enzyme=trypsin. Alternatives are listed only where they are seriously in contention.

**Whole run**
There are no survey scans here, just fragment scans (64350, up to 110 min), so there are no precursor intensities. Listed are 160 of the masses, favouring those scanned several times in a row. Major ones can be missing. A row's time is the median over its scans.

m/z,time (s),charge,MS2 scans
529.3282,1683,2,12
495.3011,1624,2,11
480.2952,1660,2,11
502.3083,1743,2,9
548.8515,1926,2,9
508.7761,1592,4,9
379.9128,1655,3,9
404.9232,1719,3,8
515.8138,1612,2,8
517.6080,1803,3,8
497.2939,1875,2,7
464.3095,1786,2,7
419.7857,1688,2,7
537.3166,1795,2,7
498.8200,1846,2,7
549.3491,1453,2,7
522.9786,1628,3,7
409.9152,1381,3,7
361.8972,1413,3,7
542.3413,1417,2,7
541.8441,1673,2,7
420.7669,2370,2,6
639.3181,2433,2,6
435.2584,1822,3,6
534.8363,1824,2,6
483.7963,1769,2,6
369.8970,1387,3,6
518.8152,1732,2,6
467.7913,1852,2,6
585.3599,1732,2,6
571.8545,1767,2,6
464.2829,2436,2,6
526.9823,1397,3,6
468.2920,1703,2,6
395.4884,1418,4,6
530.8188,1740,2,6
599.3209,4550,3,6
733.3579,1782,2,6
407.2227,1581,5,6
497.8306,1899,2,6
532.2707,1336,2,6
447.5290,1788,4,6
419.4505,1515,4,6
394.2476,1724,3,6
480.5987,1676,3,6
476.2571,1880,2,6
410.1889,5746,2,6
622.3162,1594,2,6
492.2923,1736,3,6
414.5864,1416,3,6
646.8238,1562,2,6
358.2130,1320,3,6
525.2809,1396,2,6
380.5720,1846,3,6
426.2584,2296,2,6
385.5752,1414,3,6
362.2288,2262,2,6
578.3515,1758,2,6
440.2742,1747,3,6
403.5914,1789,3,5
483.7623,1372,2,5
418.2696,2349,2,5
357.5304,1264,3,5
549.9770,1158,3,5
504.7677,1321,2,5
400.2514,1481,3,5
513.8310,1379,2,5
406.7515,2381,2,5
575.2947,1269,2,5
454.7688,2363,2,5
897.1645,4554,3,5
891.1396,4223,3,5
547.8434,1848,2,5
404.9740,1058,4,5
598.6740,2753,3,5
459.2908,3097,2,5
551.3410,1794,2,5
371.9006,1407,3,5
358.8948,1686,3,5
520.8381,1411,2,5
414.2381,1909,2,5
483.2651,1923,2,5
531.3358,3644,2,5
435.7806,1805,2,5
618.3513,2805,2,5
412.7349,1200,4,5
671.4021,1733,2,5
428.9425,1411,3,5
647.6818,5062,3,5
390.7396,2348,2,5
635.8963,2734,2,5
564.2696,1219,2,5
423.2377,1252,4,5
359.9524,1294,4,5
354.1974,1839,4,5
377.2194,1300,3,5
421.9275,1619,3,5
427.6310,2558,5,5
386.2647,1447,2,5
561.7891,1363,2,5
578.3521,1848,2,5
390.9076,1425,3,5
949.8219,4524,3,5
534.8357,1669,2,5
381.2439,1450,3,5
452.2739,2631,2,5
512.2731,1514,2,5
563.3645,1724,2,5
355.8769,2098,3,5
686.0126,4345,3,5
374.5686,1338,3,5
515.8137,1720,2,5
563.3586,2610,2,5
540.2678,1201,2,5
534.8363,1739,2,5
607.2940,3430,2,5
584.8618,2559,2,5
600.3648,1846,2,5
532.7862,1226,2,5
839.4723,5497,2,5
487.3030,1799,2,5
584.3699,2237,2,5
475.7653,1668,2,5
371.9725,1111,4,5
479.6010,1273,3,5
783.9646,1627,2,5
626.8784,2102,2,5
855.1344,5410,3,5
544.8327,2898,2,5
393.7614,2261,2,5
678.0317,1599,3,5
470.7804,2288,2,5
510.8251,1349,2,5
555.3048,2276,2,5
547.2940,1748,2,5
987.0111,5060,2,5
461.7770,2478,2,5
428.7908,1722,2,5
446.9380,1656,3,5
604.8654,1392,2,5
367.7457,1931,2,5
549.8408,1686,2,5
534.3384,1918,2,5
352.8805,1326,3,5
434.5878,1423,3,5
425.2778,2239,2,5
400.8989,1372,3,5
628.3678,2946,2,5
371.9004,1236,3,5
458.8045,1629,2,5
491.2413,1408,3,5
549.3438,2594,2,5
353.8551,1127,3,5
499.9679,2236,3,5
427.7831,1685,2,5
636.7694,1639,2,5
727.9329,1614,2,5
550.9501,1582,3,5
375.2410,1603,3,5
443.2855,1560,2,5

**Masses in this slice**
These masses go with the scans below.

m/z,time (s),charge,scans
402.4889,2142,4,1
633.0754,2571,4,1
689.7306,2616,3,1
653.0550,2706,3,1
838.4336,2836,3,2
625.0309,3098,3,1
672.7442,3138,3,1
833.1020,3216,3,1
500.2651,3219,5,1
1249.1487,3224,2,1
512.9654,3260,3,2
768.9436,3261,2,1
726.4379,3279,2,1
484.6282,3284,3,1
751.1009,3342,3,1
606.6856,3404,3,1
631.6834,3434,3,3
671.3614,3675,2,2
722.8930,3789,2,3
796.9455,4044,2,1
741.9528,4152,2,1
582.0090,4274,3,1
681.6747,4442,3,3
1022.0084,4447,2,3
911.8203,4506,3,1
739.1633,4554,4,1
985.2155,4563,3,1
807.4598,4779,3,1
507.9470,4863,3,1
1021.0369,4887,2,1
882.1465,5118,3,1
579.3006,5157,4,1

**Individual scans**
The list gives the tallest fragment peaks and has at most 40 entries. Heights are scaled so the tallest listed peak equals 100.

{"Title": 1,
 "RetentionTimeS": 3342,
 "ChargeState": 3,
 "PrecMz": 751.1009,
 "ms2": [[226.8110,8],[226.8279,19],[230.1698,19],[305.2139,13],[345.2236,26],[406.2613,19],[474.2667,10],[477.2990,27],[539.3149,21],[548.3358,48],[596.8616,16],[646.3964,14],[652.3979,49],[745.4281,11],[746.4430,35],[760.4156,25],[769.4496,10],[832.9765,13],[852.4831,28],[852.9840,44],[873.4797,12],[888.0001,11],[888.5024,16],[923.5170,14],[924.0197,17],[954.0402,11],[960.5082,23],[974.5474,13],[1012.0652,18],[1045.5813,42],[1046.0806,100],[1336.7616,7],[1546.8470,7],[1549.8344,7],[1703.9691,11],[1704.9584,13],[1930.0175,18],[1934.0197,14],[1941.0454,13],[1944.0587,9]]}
Plausible peptides:
  [+304.2071]-TAAPDK[+304.2071]VSSAQIELGR | 99%
Matched peaks:
305.21 → cleaved tag
345.22 → y3
406.26 → b1
474.27 → y4
477.30 → b2
548.34 → b3
596.86 → b6(2+)
646.40 → b7(2+)
745.43 → parent-NH3(3+)
746.44 → y11(2+)
760.42 → b5
832.98 → b11(2+)
852.48 → y13(2+)
852.98 → y13(2+) 13C
873.48 → y8
888.00 → y14(2+)
888.50 → y14(2+) 13C
923.52 → y15(2+)
924.02 → y15(2+) 13C
954.04 → b13(2+)
960.51 → y9
1703.97 → y13
1704.96 → y13 13C

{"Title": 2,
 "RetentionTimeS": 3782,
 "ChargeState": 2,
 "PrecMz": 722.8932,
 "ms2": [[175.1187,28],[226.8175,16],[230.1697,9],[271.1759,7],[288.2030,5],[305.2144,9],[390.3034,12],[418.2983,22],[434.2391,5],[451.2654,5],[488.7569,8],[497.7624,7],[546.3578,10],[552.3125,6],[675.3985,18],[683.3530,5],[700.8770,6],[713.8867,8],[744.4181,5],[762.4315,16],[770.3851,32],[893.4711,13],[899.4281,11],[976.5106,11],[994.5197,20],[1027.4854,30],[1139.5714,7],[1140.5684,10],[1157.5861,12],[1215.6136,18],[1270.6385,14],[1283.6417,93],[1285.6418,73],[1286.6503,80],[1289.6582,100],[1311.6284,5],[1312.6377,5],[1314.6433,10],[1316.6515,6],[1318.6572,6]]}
Plausible peptides:
  [+304.2071]-LQESMTYIR | 99%
Matched peaks:
175.12 → y1
271.18 → y2-NH3
288.20 → y2
305.21 → cleaved tag
390.30 → a1
418.30 → b1
434.24 → y3-NH3
451.27 → y3
546.36 → b2
552.31 → y4
675.40 → b3
683.35 → y5
713.89 → parent-H2O(2+)
744.42 → b4-H2O
762.43 → b4
770.39 → y6
893.47 → b5
899.43 → y7
976.51 → b6-H2O
994.52 → b6
1027.49 → y8
1139.57 → b7-H2O
1157.59 → b7

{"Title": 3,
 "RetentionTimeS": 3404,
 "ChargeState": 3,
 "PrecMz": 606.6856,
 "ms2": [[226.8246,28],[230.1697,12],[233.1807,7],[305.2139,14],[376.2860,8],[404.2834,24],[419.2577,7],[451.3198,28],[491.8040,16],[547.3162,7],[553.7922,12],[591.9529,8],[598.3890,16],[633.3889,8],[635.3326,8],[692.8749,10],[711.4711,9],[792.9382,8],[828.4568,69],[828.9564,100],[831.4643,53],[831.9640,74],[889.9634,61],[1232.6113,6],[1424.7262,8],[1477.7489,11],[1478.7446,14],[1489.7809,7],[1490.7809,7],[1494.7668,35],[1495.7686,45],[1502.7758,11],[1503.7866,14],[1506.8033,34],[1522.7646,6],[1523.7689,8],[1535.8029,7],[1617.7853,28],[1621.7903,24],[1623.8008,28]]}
Plausible peptides:
  [+304.2071]-VTQSDRDLFK[+304.2071] picked at isotope +1 | 90%
Matched peaks:
305.21 → cleaved tag
376.29 → a1
404.28 → b1
451.32 → y1
491.80 → y5(2+)
553.79 → b7(2+)
598.39 → y2
633.39 → b3
711.47 → y3

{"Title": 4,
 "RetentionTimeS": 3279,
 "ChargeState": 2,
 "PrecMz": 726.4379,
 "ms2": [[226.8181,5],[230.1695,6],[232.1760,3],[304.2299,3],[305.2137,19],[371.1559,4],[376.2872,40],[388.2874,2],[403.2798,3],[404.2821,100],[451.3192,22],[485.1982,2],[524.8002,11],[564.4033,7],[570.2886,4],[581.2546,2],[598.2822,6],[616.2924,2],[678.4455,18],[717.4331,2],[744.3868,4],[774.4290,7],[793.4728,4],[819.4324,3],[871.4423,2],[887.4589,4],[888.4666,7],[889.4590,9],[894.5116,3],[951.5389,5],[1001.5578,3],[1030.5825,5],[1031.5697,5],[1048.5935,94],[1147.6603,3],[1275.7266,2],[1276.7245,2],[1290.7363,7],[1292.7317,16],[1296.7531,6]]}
Plausible peptides:
  [+304.2071]-VPGTDNLK[+304.2071] | 99%
Matched peaks:
305.21 → cleaved tag
371.16 → PGTD internal
376.29 → a1
404.28 → b1
451.32 → y1
485.20 → PGTDN internal
524.80 → y7(2+)
564.40 → y2
598.28 → PGTDNL internal
678.45 → y3
717.43 → parent-H2O(2+)
774.43 → b5
793.47 → y4
871.44 → b6-NH3
888.47 → b6
894.51 → y5
951.54 → y6
1001.56 → b7
1030.58 → y7-H2O
1031.57 → y7-NH3
1048.59 → y7

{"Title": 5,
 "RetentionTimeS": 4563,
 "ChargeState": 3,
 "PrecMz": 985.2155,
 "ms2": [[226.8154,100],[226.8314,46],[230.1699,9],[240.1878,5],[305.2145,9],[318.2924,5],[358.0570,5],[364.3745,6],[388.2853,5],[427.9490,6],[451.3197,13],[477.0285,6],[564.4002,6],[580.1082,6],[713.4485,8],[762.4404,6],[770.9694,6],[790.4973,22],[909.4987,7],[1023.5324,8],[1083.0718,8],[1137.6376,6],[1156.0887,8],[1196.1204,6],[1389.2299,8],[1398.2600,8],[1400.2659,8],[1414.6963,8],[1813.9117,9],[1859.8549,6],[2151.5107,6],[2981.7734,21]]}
Plausible peptides:
  [+304.2071]-SLEQFNIYDTSK[+304.2071]EPEIK[+304.2071] | 90%
Matched peaks:
305.21 → cleaved tag
451.32 → y1
564.40 → y2
762.44 → b4
790.50 → y4
909.50 → b5
1023.53 → b6
1414.70 → b9

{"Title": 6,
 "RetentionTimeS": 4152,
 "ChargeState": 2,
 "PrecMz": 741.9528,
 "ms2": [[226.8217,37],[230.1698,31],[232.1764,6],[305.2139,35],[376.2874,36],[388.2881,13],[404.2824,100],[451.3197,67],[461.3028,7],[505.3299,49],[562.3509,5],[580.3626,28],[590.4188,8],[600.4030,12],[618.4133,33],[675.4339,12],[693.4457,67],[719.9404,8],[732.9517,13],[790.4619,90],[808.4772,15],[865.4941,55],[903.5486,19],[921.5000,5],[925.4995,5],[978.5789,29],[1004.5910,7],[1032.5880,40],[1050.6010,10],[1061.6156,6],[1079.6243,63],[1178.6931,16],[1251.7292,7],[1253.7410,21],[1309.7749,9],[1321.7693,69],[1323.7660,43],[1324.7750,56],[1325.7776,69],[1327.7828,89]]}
Plausible peptides:
  [+304.2071]-VTLGDLEK[+304.2071] | 99%
Matched peaks:
305.21 → cleaved tag
376.29 → a1
404.28 → b1
451.32 → y1
505.33 → b2
562.35 → y2-H2O
580.36 → y2
590.42 → a3
600.40 → b3-H2O
618.41 → b3
675.43 → b4
693.45 → y3
732.95 → parent-H2O(2+)
790.46 → b5
808.48 → y4
865.49 → y5
903.55 → b6
978.58 → y6
1004.59 → a7
1032.59 → b7
1061.62 → y7-H2O
1079.62 → y7

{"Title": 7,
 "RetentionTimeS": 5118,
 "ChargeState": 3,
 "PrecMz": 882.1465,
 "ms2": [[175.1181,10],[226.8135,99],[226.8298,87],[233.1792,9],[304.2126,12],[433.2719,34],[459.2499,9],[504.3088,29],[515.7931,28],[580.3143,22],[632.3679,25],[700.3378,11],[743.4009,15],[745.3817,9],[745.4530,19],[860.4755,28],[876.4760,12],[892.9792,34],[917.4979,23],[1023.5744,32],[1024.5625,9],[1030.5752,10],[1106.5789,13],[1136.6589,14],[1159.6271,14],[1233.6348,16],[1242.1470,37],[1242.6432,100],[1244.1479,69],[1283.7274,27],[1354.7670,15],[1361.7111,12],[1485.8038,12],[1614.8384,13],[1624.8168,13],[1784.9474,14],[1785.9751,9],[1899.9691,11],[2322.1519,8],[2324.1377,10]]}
Plausible peptides:
  [+304.2071]-QAQIN[+0.9840]GLEMAFLSAEEK[+304.2071]R | 99%
Matched peaks:
175.12 → y1
304.21 → y2(2+)
433.27 → b1
504.31 → b2
632.37 → b3
743.40 → y10(2+)
745.45 → b4
860.48 → b5
876.48 → parent-NH3(3+)
892.98 → y13(2+)
917.50 → b6
1023.57 → y6
1030.58 → b7
1106.58 → y17(2+)
1136.66 → y7
1159.63 → b8
1283.73 → y8
1354.77 → y9
1361.71 → b10
1485.80 → y10
1614.84 → y11
1784.95 → y13
1899.97 → y14

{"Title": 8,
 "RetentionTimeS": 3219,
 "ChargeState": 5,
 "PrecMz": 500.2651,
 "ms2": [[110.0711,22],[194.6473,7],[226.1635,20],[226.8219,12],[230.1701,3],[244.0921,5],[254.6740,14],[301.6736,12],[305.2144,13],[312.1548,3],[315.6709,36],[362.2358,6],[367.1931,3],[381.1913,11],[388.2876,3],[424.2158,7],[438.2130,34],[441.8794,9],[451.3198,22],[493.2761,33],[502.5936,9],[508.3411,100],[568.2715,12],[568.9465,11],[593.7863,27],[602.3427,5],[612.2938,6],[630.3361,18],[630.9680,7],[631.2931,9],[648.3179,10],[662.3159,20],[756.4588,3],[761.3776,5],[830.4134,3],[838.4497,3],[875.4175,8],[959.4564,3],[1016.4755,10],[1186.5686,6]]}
Plausible peptides:
  [+304.2071]-GMHMNPVDHPLGGGEGVGK[+304.2071] | 99%
Matched peaks:
110.07 → imm H
226.16 → y1(2+)
244.09 → GGE internal
254.67 → y2(2+)
305.21 → cleaved tag
312.15 → PVD internal
315.67 → b3(2+)
362.24 → b1
381.19 → b4(2+)
438.21 → b5(2+)
441.88 → b9(3+)
451.32 → y1
493.28 → b2
508.34 → y2
568.95 → b14(3+)
593.79 → b8(2+)
602.34 → a3
630.34 → b3
630.97 → b16(3+)
662.32 → b9(2+)
761.38 → b4
875.42 → b5
1186.57 → b8

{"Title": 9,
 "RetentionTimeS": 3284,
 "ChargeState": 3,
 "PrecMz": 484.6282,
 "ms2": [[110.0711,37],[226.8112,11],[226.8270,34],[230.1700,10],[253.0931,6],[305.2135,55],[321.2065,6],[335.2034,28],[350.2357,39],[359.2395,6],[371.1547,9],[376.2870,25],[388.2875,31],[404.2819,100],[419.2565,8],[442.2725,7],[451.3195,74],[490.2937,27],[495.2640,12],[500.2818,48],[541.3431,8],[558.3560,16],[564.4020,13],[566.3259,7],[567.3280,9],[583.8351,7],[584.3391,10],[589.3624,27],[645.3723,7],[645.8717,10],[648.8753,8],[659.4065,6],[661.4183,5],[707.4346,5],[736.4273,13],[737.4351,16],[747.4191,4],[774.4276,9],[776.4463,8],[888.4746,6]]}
Same neutral mass as scan 4, at another charge and at about the same time. Shared peaks include scan 4's b1, b5, b6, y1 and y2.
Plausible peptides:
  [+304.2071]-VPGTDNLK[+304.2071] | 99%
Matched peaks:
305.21 → cleaved tag
371.15 → PGTD internal
376.29 → a1
404.28 → b1
451.32 → y1
558.36 → b3
564.40 → y2
659.41 → b4
661.42 → y3-NH3
774.43 → b5
776.45 → y4-NH3
888.47 → b6

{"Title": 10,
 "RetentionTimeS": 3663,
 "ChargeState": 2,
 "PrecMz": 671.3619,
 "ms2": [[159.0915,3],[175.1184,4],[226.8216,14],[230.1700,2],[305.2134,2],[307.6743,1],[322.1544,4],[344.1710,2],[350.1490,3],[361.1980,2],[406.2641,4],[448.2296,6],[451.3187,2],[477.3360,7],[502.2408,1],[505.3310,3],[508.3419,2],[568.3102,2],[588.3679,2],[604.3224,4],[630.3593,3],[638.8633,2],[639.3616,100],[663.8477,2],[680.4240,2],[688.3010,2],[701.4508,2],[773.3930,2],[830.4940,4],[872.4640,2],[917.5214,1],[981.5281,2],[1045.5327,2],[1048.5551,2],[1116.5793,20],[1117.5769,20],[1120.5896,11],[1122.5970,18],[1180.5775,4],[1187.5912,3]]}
Plausible peptides:
  [+304.2071]-TVM[+15.9949]LESWR | 90%
Matched peaks:
159.09 → imm W
175.12 → y1
305.21 → cleaved tag
344.17 → y2-NH3
361.20 → y2
406.26 → b1
448.23 → y3
477.34 → a2
505.33 → b2
588.37 → b3-CH4SO
639.36 → parent-CH4SO(2+)
701.45 → b4-CH4SO
773.39 → y6-CH4SO
830.49 → b5-CH4SO
872.46 → y7-CH4SO
917.52 → b6-CH4SO
981.53 → b6

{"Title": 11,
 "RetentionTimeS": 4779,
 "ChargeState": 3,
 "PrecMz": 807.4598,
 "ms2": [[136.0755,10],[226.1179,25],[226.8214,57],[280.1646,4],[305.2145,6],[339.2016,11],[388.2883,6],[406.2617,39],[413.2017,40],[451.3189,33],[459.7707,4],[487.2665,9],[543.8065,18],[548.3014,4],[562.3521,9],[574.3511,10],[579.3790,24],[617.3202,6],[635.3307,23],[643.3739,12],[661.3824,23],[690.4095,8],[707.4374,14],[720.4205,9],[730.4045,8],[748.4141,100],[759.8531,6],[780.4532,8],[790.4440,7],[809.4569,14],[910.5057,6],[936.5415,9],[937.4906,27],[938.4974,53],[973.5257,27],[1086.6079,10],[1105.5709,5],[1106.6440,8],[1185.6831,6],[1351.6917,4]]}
Plausible peptides:
  [+304.2071]-NESLPQLVEGLQTQQK[+304.2071] | 99%
Matched peaks:
226.12 → PQ internal
305.21 → cleaved tag
339.20 → LPQ internal
451.32 → y1
459.77 → y5-H2O(2+)
548.30 → b2
562.35 → y2-NH3
579.38 → y2
617.32 → b3-H2O
635.33 → b3
690.41 → y3-NH3
707.44 → y3
720.42 → a4
730.40 → b4-H2O
748.41 → b4
936.54 → y5
973.53 → b6
1086.61 → b7
1106.64 → y7
1185.68 → b8

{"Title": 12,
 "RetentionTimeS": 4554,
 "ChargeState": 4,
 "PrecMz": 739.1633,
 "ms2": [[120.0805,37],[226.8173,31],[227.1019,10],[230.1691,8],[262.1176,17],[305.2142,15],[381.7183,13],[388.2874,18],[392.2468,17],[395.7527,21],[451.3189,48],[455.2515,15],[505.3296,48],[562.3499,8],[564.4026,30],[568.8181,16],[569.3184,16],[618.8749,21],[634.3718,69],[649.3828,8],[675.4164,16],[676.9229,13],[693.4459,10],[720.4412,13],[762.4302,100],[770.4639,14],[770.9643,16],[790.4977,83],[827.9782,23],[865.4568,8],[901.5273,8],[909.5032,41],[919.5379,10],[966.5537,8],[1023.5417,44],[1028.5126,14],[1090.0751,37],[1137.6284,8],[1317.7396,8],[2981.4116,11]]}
Same neutral mass as scan 5, in a different charge state and at about the same time. The peaks in common include that scan's b4, b5, b6, y1, y2 and y4.
Plausible peptides:
  [+304.2071]-SLEQFNIYDTSK[+304.2071]EPEIK[+304.2071] | 99%
Matched peaks:
120.08 → imm F
227.10 → EP internal
262.12 → FN internal
305.21 → cleaved tag
392.25 → b1
395.75 → y4(2+)
451.32 → y1
505.33 → b2
562.35 → K[+304.2071]E internal
564.40 → y2
634.37 → b3
649.38 → SK[+304.2071]E internal
693.45 → y3
762.43 → b4
770.46 → y8(2+)
770.96 → y8(2+) 13C
790.50 → y4
827.98 → y9(2+)
901.53 → y5-H2O
909.50 → b5
919.54 → y5
1023.54 → b6

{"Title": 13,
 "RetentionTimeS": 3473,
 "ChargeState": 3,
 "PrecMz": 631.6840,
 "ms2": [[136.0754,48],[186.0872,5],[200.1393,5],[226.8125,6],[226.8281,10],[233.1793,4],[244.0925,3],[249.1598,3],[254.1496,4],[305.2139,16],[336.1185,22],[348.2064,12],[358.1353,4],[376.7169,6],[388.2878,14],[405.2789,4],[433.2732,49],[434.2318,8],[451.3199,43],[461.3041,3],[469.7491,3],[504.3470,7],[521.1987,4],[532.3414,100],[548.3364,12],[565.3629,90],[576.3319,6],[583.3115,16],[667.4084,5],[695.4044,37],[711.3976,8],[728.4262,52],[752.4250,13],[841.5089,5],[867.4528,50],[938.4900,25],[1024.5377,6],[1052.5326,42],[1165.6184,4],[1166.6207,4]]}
Plausible peptides:
  [+304.2071]-QVYGN[+0.9840]ANLYNK[+304.2071] | 99%
Matched peaks:
136.08 → imm Y
186.09 → AN internal
244.09 → GN[+0.9840]A internal
305.21 → cleaved tag
336.12 → YGN[+0.9840] internal
358.14 → GN[+0.9840]AN internal
405.28 → a1
433.27 → b1
451.32 → y1
504.35 → a2
532.34 → b2
548.34 → y2-NH3
565.36 → y2
667.41 → a3
695.40 → b3
711.40 → y3-NH3
728.43 → y3
752.43 → b4
841.51 → y4
867.45 → b5
938.49 → b6
1024.54 → a7
1052.53 → b7
1165.62 → b8
1166.62 → b8 13C

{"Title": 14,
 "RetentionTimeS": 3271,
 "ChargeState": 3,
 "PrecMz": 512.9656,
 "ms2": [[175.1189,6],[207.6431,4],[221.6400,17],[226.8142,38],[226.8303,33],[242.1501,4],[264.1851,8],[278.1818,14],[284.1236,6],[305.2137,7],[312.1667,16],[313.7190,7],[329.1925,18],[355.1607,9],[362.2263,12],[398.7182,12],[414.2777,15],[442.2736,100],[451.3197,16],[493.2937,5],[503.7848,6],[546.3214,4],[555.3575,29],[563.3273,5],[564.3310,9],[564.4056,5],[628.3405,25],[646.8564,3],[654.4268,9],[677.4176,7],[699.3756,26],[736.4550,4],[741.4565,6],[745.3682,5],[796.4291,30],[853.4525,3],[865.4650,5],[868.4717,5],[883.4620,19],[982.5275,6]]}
Plausible peptides:
  [+304.2071]-HLVSPADALPGR | 98%
Matched peaks:
175.12 → y1
221.64 → b1(2+)
278.18 → b2(2+)
284.12 → PAD internal
305.21 → cleaved tag
312.17 → y3-NH3
329.19 → y3
355.16 → PADA internal
362.23 → b4-H2O(2+)
398.72 → y8(2+)
414.28 → a1
442.27 → b1
503.78 → b7-H2O(2+)
555.36 → b2
628.34 → y6
654.43 → b3
699.38 → y7
741.46 → b4
796.43 → y8
883.46 → y9
982.53 → y10

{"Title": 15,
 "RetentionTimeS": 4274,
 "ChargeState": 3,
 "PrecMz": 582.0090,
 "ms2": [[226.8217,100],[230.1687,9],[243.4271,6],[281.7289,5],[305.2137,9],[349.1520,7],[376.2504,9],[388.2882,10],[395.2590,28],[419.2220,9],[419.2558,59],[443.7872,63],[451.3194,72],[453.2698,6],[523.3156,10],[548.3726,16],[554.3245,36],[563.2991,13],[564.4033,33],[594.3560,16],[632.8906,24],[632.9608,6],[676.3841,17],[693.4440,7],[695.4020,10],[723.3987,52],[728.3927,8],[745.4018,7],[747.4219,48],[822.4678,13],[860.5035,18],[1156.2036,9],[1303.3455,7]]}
Plausible peptides:
  [+304.2071]-AFAEVQTELK[+304.2071] | 99%
Matched peaks:
305.21 → cleaved tag
376.25 → b1
451.32 → y1
453.27 → y5-NH3(2+)
523.32 → b2
564.40 → y2
594.36 → b3
693.44 → y3
695.40 → a4
723.40 → b4
822.47 → b5

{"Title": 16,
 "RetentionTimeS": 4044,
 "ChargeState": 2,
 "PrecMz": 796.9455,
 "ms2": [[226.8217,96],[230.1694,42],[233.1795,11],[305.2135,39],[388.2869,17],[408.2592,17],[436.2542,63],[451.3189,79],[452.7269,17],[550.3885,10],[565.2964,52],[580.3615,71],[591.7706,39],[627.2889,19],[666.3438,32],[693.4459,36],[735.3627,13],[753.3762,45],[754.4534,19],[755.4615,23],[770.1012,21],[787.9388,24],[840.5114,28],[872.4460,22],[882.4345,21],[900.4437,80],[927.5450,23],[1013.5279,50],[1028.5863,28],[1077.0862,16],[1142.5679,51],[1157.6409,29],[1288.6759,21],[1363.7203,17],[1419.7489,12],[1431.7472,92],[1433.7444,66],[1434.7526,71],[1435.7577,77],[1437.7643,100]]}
Plausible peptides:
  [+304.2071]-METSFIEK[+304.2071] | 99%
Matched peaks:
305.21 → cleaved tag
408.26 → a1
436.25 → b1
451.32 → y1
565.30 → b2
580.36 → y2
666.34 → b3
693.45 → y3
735.36 → b4-H2O
753.38 → b4
787.94 → parent-H2O(2+)
840.51 → y4
872.45 → a5
882.43 → b5-H2O
900.44 → b5
927.55 → y5
1013.53 → b6
1028.59 → y6
1142.57 → b7
1157.64 → y7

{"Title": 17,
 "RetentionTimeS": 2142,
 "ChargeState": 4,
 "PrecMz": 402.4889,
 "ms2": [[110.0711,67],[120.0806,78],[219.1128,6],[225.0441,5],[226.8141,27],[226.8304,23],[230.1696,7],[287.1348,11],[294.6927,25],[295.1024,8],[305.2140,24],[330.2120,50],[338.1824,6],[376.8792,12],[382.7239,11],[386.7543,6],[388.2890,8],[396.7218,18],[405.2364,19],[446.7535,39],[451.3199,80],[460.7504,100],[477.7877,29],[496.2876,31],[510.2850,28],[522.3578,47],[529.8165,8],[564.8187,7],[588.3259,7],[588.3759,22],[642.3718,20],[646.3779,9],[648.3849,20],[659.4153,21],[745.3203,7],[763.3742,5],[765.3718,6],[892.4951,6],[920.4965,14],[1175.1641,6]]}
Plausible peptides:
  [+304.2071]-REMAQVHK[+304.2071] | 95%
Matched peaks:
110.07 → imm H
294.69 → y2(2+)
305.21 → cleaved tag
396.72 → b4(2+)
451.32 → y1
460.75 → b5(2+)
510.29 → b6(2+)
588.38 → y2
892.50 → a5
920.50 → b5

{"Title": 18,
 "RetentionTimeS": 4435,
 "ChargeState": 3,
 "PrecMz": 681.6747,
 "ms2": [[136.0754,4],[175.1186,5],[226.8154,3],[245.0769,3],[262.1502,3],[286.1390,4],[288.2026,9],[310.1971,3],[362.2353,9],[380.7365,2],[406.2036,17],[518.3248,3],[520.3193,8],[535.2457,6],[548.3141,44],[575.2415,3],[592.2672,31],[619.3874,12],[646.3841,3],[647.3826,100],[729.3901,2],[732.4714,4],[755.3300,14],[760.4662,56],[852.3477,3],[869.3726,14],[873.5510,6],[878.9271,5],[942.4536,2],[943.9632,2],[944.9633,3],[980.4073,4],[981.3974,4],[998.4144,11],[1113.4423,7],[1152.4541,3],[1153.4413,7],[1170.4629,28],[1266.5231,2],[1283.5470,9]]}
Plausible peptides:
  [+304.2071]-GWVIIGDENYGEGSSR | 99%
Matched peaks:
136.08 → imm Y
175.12 → y1
245.08 → DE internal
262.15 → y2
286.14 → IGD internal
362.24 → b1
406.20 → y4
520.32 → a2
535.25 → y5
548.31 → b2
575.24 → y6-NH3
592.27 → y6
619.39 → a3
647.38 → b3
732.47 → a4
755.33 → y7
760.47 → b4
852.35 → y8-NH3
869.37 → y8
873.55 → b5
980.41 → y9-H2O
981.40 → y9-NH3
998.41 → y9
1113.44 → y10
1152.45 → y11-H2O
1153.44 → y11-NH3
1170.46 → y11
1266.52 → y12-NH3
1283.55 → y12

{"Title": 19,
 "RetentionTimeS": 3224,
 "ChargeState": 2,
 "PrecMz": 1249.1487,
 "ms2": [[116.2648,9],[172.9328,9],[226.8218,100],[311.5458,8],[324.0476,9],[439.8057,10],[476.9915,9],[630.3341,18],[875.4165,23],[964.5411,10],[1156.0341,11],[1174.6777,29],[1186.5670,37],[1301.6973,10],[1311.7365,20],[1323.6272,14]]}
Same neutral mass as scan 8, in a different charge state and at about the same time. Shared peaks include that scan's b3, b5 and b8.
Plausible peptides:
  [+304.2071]-GMHMNPVDHPLGGGEGVGK[+304.2071] | 90%
Matched peaks:
630.33 → b3
875.42 → b5
964.54 → y8
1174.68 → y10
1186.57 → b8
1311.74 → y11
1323.63 → b9

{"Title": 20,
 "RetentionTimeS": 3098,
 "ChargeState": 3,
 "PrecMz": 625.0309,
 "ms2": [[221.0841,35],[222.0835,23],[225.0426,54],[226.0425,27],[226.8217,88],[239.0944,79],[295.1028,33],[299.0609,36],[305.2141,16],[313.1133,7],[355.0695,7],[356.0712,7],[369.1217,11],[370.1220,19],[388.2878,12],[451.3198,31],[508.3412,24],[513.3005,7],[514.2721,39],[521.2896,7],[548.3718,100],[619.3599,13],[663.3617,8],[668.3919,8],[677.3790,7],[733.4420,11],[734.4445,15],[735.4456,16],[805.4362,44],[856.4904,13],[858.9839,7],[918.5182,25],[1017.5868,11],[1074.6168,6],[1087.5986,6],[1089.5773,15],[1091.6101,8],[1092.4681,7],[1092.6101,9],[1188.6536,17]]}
Plausible peptides:
  [+304.2071]-SEVGQLVGNHPK[+304.2071] | 99%
Matched peaks:
305.21 → cleaved tag
451.32 → y1
521.29 → b2
548.37 → y2
619.36 → parent-NH3(3+)
663.36 → b10(2+)
677.38 → b4
805.44 → b5
856.49 → y5
918.52 → b6
1017.59 → b7
1074.62 → b8
1188.65 → b9

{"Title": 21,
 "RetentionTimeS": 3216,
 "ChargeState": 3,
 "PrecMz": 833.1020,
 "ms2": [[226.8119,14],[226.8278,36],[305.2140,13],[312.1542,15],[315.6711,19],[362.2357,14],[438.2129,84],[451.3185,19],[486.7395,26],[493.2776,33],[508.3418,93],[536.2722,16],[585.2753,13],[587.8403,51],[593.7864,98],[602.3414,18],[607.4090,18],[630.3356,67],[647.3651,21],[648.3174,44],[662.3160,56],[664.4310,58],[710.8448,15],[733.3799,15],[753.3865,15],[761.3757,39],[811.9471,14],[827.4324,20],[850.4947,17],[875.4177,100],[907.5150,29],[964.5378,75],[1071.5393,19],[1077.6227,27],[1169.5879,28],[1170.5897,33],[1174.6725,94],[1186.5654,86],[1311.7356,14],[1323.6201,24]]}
The same neutral mass as scan 19, at another charge and at about the same time. The peaks in common include that scan's b3, b5, b8, b9, y8, y10 and y11.
Plausible peptides:
  [+304.2071]-GMHMNPVDHPLGGGEGVGK[+304.2071] | 99%
Matched peaks:
305.21 → cleaved tag
312.15 → PVD internal
315.67 → b3(2+)
362.24 → b1
438.21 → b5(2+)
451.32 → y1
486.74 → b6(2+)
493.28 → b2
508.34 → y2
536.27 → b7(2+)
585.28 → b8-NH3(2+)
587.84 → y10(2+)
593.79 → b8(2+)
602.34 → a3
607.41 → y3
630.34 → b3
647.37 → y11-H2O(2+)
662.32 → b9(2+)
664.43 → y4
710.84 → b10(2+)
733.38 → a4
761.38 → b4
811.95 → y14(2+)
827.43 → parent-NH3(3+)
850.49 → y6
875.42 → b5
907.52 → y7
964.54 → y8
1071.54 → b7
1077.62 → y9
1174.67 → y10
1186.57 → b8
1311.74 → y11
1323.62 → b9

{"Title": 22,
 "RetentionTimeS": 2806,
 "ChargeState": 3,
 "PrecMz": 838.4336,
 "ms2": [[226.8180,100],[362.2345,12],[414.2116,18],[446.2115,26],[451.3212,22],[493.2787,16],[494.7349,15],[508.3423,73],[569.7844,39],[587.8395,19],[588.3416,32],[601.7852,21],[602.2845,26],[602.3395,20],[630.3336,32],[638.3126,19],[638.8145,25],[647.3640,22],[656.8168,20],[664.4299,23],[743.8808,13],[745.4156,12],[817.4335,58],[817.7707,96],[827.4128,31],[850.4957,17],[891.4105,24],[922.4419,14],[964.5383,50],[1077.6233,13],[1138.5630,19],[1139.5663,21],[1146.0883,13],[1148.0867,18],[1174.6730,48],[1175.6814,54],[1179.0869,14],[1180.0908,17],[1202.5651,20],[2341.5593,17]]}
Compared with scan 8, this peptide measures about 15.99 Da heavier. Shared peaks include scan 8's b1, b2, b3, y1 and y2. Moved by the same mass, divided by the ion's charge: scan 8's b5 to 891.41, b5(2+) to 446.21, b8 to 1202.57, b8(2+) to 601.79.
Plausible peptides:
  [+304.2071]-GMHM[+15.9949]NPVDHPLGGGEGVGK[+304.2071] | 99%
Matched peaks:
362.23 → b1
446.21 → b5(2+)
451.32 → y1
493.28 → b2
494.73 → b6(2+)
508.34 → y2
587.84 → y10(2+)
601.79 → b8(2+)
602.28 → b8(2+) 13C
602.34 → a3
630.33 → b3
647.36 → y11-H2O(2+)
664.43 → y4
827.41 → b5-CH4SO
850.50 → y6
891.41 → b5
964.54 → y8
1077.62 → y9
1138.56 → b8-CH4SO
1139.57 → b8-CH4SO 13C
1174.67 → y10
1175.68 → y10 13C
1202.57 → b8

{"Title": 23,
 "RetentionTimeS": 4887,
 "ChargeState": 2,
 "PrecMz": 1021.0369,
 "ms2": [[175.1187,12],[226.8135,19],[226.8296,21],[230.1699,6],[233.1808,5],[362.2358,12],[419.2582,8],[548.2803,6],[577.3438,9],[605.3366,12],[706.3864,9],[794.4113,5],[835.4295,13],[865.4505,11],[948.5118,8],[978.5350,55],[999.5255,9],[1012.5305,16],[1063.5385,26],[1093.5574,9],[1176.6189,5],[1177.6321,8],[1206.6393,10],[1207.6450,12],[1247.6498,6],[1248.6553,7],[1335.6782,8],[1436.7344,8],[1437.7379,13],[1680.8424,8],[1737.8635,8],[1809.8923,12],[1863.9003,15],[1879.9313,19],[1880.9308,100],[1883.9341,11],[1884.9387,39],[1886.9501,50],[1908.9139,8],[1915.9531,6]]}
Plausible peptides:
  [+304.2071]-GGWTELDLAQTNYLR | 99%
Matched peaks:
175.12 → y1
362.24 → b1
419.26 → b2
548.28 → y4-NH3
577.34 → a3
605.34 → b3
706.39 → b4
794.41 → y6
835.43 → b5
865.45 → y7
948.51 → b6
978.54 → y8
1012.53 → parent-NH3(2+)
1063.54 → b7
1093.56 → y9
1176.62 → b8
1206.64 → y10
1207.65 → y10 13C
1247.65 → b9
1248.66 → b9 13C
1335.68 → y11
1436.73 → y12
1437.74 → y12 13C

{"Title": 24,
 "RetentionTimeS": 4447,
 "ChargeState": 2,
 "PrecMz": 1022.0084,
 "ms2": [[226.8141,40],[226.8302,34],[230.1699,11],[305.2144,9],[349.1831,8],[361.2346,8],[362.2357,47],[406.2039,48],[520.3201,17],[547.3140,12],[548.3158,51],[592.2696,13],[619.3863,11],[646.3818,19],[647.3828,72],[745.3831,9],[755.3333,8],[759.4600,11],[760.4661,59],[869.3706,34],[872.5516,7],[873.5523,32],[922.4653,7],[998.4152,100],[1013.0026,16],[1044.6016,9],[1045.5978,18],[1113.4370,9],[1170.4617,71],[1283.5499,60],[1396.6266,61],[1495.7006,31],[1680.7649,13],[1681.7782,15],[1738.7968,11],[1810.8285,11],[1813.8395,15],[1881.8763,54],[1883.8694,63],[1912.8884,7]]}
Same neutral mass as scan 18, in a different charge state and at about the same time. Recurring here: that scan's y4, y6, y7, y8, y9, y10, y11 and y12.
Plausible peptides:
  [+304.2071]-GWVIIGDENYGEGSSR | 99%
Matched peaks:
305.21 → cleaved tag
349.18 → y3
362.24 → b1
406.20 → y4
520.32 → a2
548.32 → b2
592.27 → y6
619.39 → a3
647.38 → b3
755.33 → y7
760.47 → b4
869.37 → y8
873.55 → b5
998.42 → y9
1013.00 → parent-H2O(2+)
1045.60 → b7
1113.44 → y10
1170.46 → y11
1283.55 → y12
1396.63 → y13
1495.70 → y14
1681.78 → y15

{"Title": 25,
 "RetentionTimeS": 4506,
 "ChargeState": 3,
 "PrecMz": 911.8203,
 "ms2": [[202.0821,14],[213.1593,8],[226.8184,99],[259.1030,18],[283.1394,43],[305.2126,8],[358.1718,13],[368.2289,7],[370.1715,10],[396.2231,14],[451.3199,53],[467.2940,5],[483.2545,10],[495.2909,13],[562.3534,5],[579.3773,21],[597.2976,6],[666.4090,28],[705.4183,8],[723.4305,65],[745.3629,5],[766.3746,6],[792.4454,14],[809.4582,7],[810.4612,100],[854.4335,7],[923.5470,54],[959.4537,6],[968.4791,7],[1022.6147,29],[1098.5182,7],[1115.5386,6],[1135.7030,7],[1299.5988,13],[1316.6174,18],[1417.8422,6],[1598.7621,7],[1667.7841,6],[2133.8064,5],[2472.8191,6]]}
Plausible peptides:
  NSGVGPLSAANFNSPGQIVISGSQK[+304.2071] | 99%
Matched peaks:
202.08 → b2
213.16 → IV internal
259.10 → b3
283.14 → PGQ internal
305.21 → cleaved tag
358.17 → b4
370.17 → SPGQ internal
396.22 → PGQI internal
451.32 → y1
495.29 → PGQIV internal
562.35 → y2-NH3
579.38 → y2
666.41 → y3
705.42 → y4-H2O
723.43 → y4
766.37 → b9-NH3
792.45 → y5-H2O
810.46 → y5
854.43 → b10
923.55 → y6
968.48 → b11
1022.61 → y7
1098.52 → b12-NH3
1115.54 → b12
1135.70 → y8
1299.60 → b14-NH3
1316.62 → b14
1417.84 → y11
1598.76 → b17

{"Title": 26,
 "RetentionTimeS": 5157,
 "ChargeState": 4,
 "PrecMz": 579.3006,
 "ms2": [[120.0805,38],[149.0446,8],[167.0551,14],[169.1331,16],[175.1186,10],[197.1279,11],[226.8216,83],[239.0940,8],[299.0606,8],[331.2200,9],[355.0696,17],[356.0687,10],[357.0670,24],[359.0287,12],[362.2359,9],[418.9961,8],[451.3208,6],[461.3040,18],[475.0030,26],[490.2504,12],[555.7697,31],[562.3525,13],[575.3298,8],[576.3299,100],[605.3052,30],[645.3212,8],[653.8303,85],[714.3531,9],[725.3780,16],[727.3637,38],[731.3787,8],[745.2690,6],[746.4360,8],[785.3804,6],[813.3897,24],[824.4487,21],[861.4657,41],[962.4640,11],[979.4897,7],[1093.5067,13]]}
Plausible peptides:
  [+304.2071]-GVDLGDFPVMTFAEAERR | 99%
Matched peaks:
120.08 → imm F
169.13 → PV-CO internal
175.12 → y1
197.13 → PV internal
331.22 → y2
362.24 → b1
461.30 → b2
490.25 → y8(2+)
555.77 → y9(2+)
576.33 → b3
605.31 → y10(2+)
645.32 → y11-NH3(2+)
653.83 → y11(2+)
714.35 → y6-NH3
727.36 → y12(2+)
731.38 → y6
746.44 → b5
813.39 → y14(2+)
861.47 → b6
962.46 → y8-NH3
979.49 → y8
1093.51 → y9-NH3

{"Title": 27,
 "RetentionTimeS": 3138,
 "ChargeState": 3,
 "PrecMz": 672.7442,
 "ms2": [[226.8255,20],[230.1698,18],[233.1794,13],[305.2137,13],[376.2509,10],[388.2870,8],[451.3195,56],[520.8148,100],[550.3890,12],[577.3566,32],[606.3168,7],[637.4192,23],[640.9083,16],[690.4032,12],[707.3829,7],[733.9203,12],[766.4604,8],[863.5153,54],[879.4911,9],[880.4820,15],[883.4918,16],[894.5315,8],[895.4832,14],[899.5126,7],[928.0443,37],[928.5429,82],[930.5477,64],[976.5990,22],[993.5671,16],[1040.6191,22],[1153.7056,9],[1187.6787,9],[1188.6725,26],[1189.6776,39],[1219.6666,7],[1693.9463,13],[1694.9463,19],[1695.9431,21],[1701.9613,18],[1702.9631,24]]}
Plausible peptides:
  [+304.2071]-TK[+304.2071]SDLPESVK[+304.2071] | 99%
Matched peaks:
305.21 → cleaved tag
451.32 → y1
520.81 → b4(2+)
550.39 → y2
577.36 → b5(2+)
637.42 → y3
690.40 → b7(2+)
733.92 → b8(2+)
766.46 → y4
863.52 → y5
976.60 → y6
1040.62 → b4
1153.71 → b5

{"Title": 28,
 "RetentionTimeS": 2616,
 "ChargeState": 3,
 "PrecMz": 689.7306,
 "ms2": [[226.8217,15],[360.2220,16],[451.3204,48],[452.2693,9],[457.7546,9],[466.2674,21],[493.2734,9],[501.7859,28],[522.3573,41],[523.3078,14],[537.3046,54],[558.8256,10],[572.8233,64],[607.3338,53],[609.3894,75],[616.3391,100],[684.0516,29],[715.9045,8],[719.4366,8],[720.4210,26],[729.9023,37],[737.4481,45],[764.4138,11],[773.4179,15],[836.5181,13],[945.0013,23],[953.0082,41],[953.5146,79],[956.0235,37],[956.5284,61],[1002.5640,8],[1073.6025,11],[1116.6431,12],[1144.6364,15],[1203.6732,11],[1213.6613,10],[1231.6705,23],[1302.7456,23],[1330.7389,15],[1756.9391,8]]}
Plausible peptides:
  [+304.2071]-RLNNEAAASVQSAK[+304.2071] | 99%
Matched peaks:
360.22 → y4-H2O(2+)
451.32 → y1
457.75 → b5-NH3(2+)
466.27 → b5(2+)
493.27 → b6-NH3(2+)
501.79 → b6(2+)
522.36 → y2
537.30 → b7(2+)
572.82 → b8(2+)
607.33 → b9-H2O(2+)
609.39 → y3
616.34 → b9(2+)
684.05 → parent-NH3(3+)
719.44 → y4-H2O
720.42 → y4-NH3
729.90 → b11(2+)
737.45 → y4
764.41 → b12-H2O(2+)
773.42 → b12(2+)
836.52 → y5
1002.56 → b6
1073.60 → b7
1116.64 → a8
1144.64 → b8
1203.67 → a9
1213.66 → b9-H2O
1231.67 → b9
1302.75 → a10
1330.74 → b10

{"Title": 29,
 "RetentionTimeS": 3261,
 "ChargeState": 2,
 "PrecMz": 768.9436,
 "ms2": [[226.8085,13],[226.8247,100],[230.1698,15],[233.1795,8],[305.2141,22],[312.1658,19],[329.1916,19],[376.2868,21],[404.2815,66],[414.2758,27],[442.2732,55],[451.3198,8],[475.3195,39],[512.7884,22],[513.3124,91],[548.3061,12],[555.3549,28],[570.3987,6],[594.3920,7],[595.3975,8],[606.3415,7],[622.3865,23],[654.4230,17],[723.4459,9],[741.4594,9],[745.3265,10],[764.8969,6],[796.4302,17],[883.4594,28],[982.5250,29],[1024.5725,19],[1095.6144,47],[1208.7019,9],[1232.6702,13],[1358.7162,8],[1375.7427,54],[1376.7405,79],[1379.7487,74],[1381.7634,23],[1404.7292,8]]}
Same neutral mass as scan 14, at another charge and at about the same time. The peaks in common include that scan's b1, b2, b3, b4, y3, y8, y9 and y10.
Plausible peptides:
  [+304.2071]-HLVSPADALPGR | 99%
Matched peaks:
305.21 → cleaved tag
312.17 → y3-NH3
329.19 → y3
414.28 → a1
442.27 → b1
512.79 → b7(2+)
513.31 → y5
548.31 → b8(2+)
555.35 → b2
654.42 → b3
723.45 → b4-H2O
741.46 → b4
796.43 → y8
883.46 → y9
982.53 → y10
1024.57 → b7
1095.61 → b8
1208.70 → b9

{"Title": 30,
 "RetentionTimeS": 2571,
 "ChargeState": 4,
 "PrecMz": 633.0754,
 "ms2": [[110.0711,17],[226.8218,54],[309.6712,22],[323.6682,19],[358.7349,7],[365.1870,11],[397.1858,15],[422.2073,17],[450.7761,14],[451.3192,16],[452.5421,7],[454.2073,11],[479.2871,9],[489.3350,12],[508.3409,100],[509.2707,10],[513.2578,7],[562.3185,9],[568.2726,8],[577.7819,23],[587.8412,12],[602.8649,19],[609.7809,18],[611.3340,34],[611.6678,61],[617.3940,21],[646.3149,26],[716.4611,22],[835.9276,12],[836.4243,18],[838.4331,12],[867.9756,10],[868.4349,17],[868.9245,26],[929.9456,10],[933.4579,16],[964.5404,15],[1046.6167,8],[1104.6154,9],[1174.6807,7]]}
Against scan 22, this peptide measures about 15.99 Da heavier. The peaks in common include that scan's y1, y2, y8, y10 and y10(2+). Moved by the same mass, divided by the ion's charge: that scan's b2 to 509.27, b5(2+) to 454.21, b8(2+) to 609.78.
Plausible peptides:
  [+304.2071]-GM[+15.9949]HM[+15.9949]NPVDHPLGGGEGVGK[+304.2071] | 99%
Matched peaks:
110.07 → imm H
323.67 → b3(2+)
397.19 → b4(2+)
451.32 → y1
452.54 → b9(3+)
454.21 → b5(2+)
508.34 → y2
509.27 → b2
587.84 → y10(2+)
609.78 → b8(2+)
964.54 → y8
1174.68 → y10

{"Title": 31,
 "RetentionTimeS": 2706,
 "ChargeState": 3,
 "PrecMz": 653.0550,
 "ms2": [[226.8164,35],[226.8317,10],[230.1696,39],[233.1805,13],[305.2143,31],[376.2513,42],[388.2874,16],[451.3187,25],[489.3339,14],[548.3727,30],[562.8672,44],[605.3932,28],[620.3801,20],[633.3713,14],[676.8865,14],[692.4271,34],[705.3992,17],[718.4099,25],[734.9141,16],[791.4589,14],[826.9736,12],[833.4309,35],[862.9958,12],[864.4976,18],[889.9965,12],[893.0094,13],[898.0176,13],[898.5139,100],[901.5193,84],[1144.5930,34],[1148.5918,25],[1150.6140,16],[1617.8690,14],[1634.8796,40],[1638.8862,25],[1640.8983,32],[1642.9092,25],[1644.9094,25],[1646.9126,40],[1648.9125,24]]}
Plausible peptides:
  [+304.2071]-ALNDDK[+304.2071]SGPK[+304.2071] | 99%
Matched peaks:
305.21 → cleaved tag
376.25 → b1
451.32 → y1
489.33 → b2
548.37 → y2
562.87 → y5(2+)
605.39 → y3
620.38 → y6(2+)
633.37 → b6(2+)
676.89 → b7(2+)
692.43 → y4
705.40 → b8(2+)
718.41 → b4
734.91 → y8(2+)
791.46 → y9(2+)
833.43 → b5

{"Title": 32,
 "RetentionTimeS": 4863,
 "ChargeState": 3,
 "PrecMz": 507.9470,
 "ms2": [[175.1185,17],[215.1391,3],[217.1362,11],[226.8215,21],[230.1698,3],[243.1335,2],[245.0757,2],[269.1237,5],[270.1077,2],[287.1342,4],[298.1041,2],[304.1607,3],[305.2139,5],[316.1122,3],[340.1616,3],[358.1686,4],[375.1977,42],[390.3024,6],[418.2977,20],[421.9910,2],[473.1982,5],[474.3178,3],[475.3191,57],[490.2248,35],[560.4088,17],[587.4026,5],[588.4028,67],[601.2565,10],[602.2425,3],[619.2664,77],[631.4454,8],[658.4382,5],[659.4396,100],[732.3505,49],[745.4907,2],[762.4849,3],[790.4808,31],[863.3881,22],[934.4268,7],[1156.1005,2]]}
Plausible peptides:
  [+304.2071]-IGLAMIEDAER | 99%
Matched peaks:
175.12 → y1
215.14 → IE-CO internal
243.13 → IE internal
245.08 → ED internal
287.13 → y2-NH3
298.10 → EDA-H2O internal
304.16 → y2
305.21 → cleaved tag
316.11 → EDA internal
358.17 → y3-NH3
375.20 → y3
390.30 → a1
418.30 → b1
473.20 → y4-NH3
475.32 → b2
490.22 → y4
560.41 → a3
588.40 → b3
601.26 → y5-H2O
602.24 → y5-NH3
619.27 → y5
631.45 → a4
659.44 → b4
732.35 → y6
762.48 → a5
790.48 → b5
863.39 → y7
934.43 → y8

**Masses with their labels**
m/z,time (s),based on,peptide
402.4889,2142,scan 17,[+304.2071]-REMAQVHK[+304.2071]
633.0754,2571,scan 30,[+304.2071]-GM[+15.9949]HM[+15.9949]NPVDHPLGGGEGVGK[+304.2071]
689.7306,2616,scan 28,[+304.2071]-RLNNEAAASVQSAK[+304.2071]
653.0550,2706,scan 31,[+304.2071]-ALNDDK[+304.2071]SGPK[+304.2071]
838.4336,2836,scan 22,[+304.2071]-GMHM[+15.9949]NPVDHPLGGGEGVGK[+304.2071]
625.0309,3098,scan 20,[+304.2071]-SEVGQLVGNHPK[+304.2071]
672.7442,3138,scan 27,[+304.2071]-TK[+304.2071]SDLPESVK[+304.2071]
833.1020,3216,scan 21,[+304.2071]-GMHMNPVDHPLGGGEGVGK[+304.2071]
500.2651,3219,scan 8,[+304.2071]-GMHMNPVDHPLGGGEGVGK[+304.2071]
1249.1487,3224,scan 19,[+304.2071]-GMHMNPVDHPLGGGEGVGK[+304.2071]
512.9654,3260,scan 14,[+304.2071]-HLVSPADALPGR
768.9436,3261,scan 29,[+304.2071]-HLVSPADALPGR
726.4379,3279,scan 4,[+304.2071]-VPGTDNLK[+304.2071]
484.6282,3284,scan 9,[+304.2071]-VPGTDNLK[+304.2071]
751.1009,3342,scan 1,[+304.2071]-TAAPDK[+304.2071]VSSAQIELGR
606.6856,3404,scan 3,[+304.2071]-VTQSDRDLFK[+304.2071] picked at isotope +1
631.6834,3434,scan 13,[+304.2071]-QVYGN[+0.9840]ANLYNK[+304.2071]
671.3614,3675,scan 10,[+304.2071]-TVM[+15.9949]LESWR
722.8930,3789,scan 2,[+304.2071]-LQESMTYIR
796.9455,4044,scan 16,[+304.2071]-METSFIEK[+304.2071]
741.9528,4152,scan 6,[+304.2071]-VTLGDLEK[+304.2071]
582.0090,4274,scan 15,[+304.2071]-AFAEVQTELK[+304.2071]
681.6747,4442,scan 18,[+304.2071]-GWVIIGDENYGEGSSR
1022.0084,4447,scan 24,[+304.2071]-GWVIIGDENYGEGSSR
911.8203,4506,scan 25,NSGVGPLSAANFNSPGQIVISGSQK[+304.2071]
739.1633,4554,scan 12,[+304.2071]-SLEQFNIYDTSK[+304.2071]EPEIK[+304.2071]
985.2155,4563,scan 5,[+304.2071]-SLEQFNIYDTSK[+304.2071]EPEIK[+304.2071]
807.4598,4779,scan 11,[+304.2071]-NESLPQLVEGLQTQQK[+304.2071]
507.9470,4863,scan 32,[+304.2071]-IGLAMIEDAER
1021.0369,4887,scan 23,[+304.2071]-GGWTELDLAQTNYLR
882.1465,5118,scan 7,[+304.2071]-QAQIN[+0.9840]GLEMAFLSAEEK[+304.2071]R
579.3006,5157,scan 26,[+304.2071]-GVDLGDFPVMTFAEAERR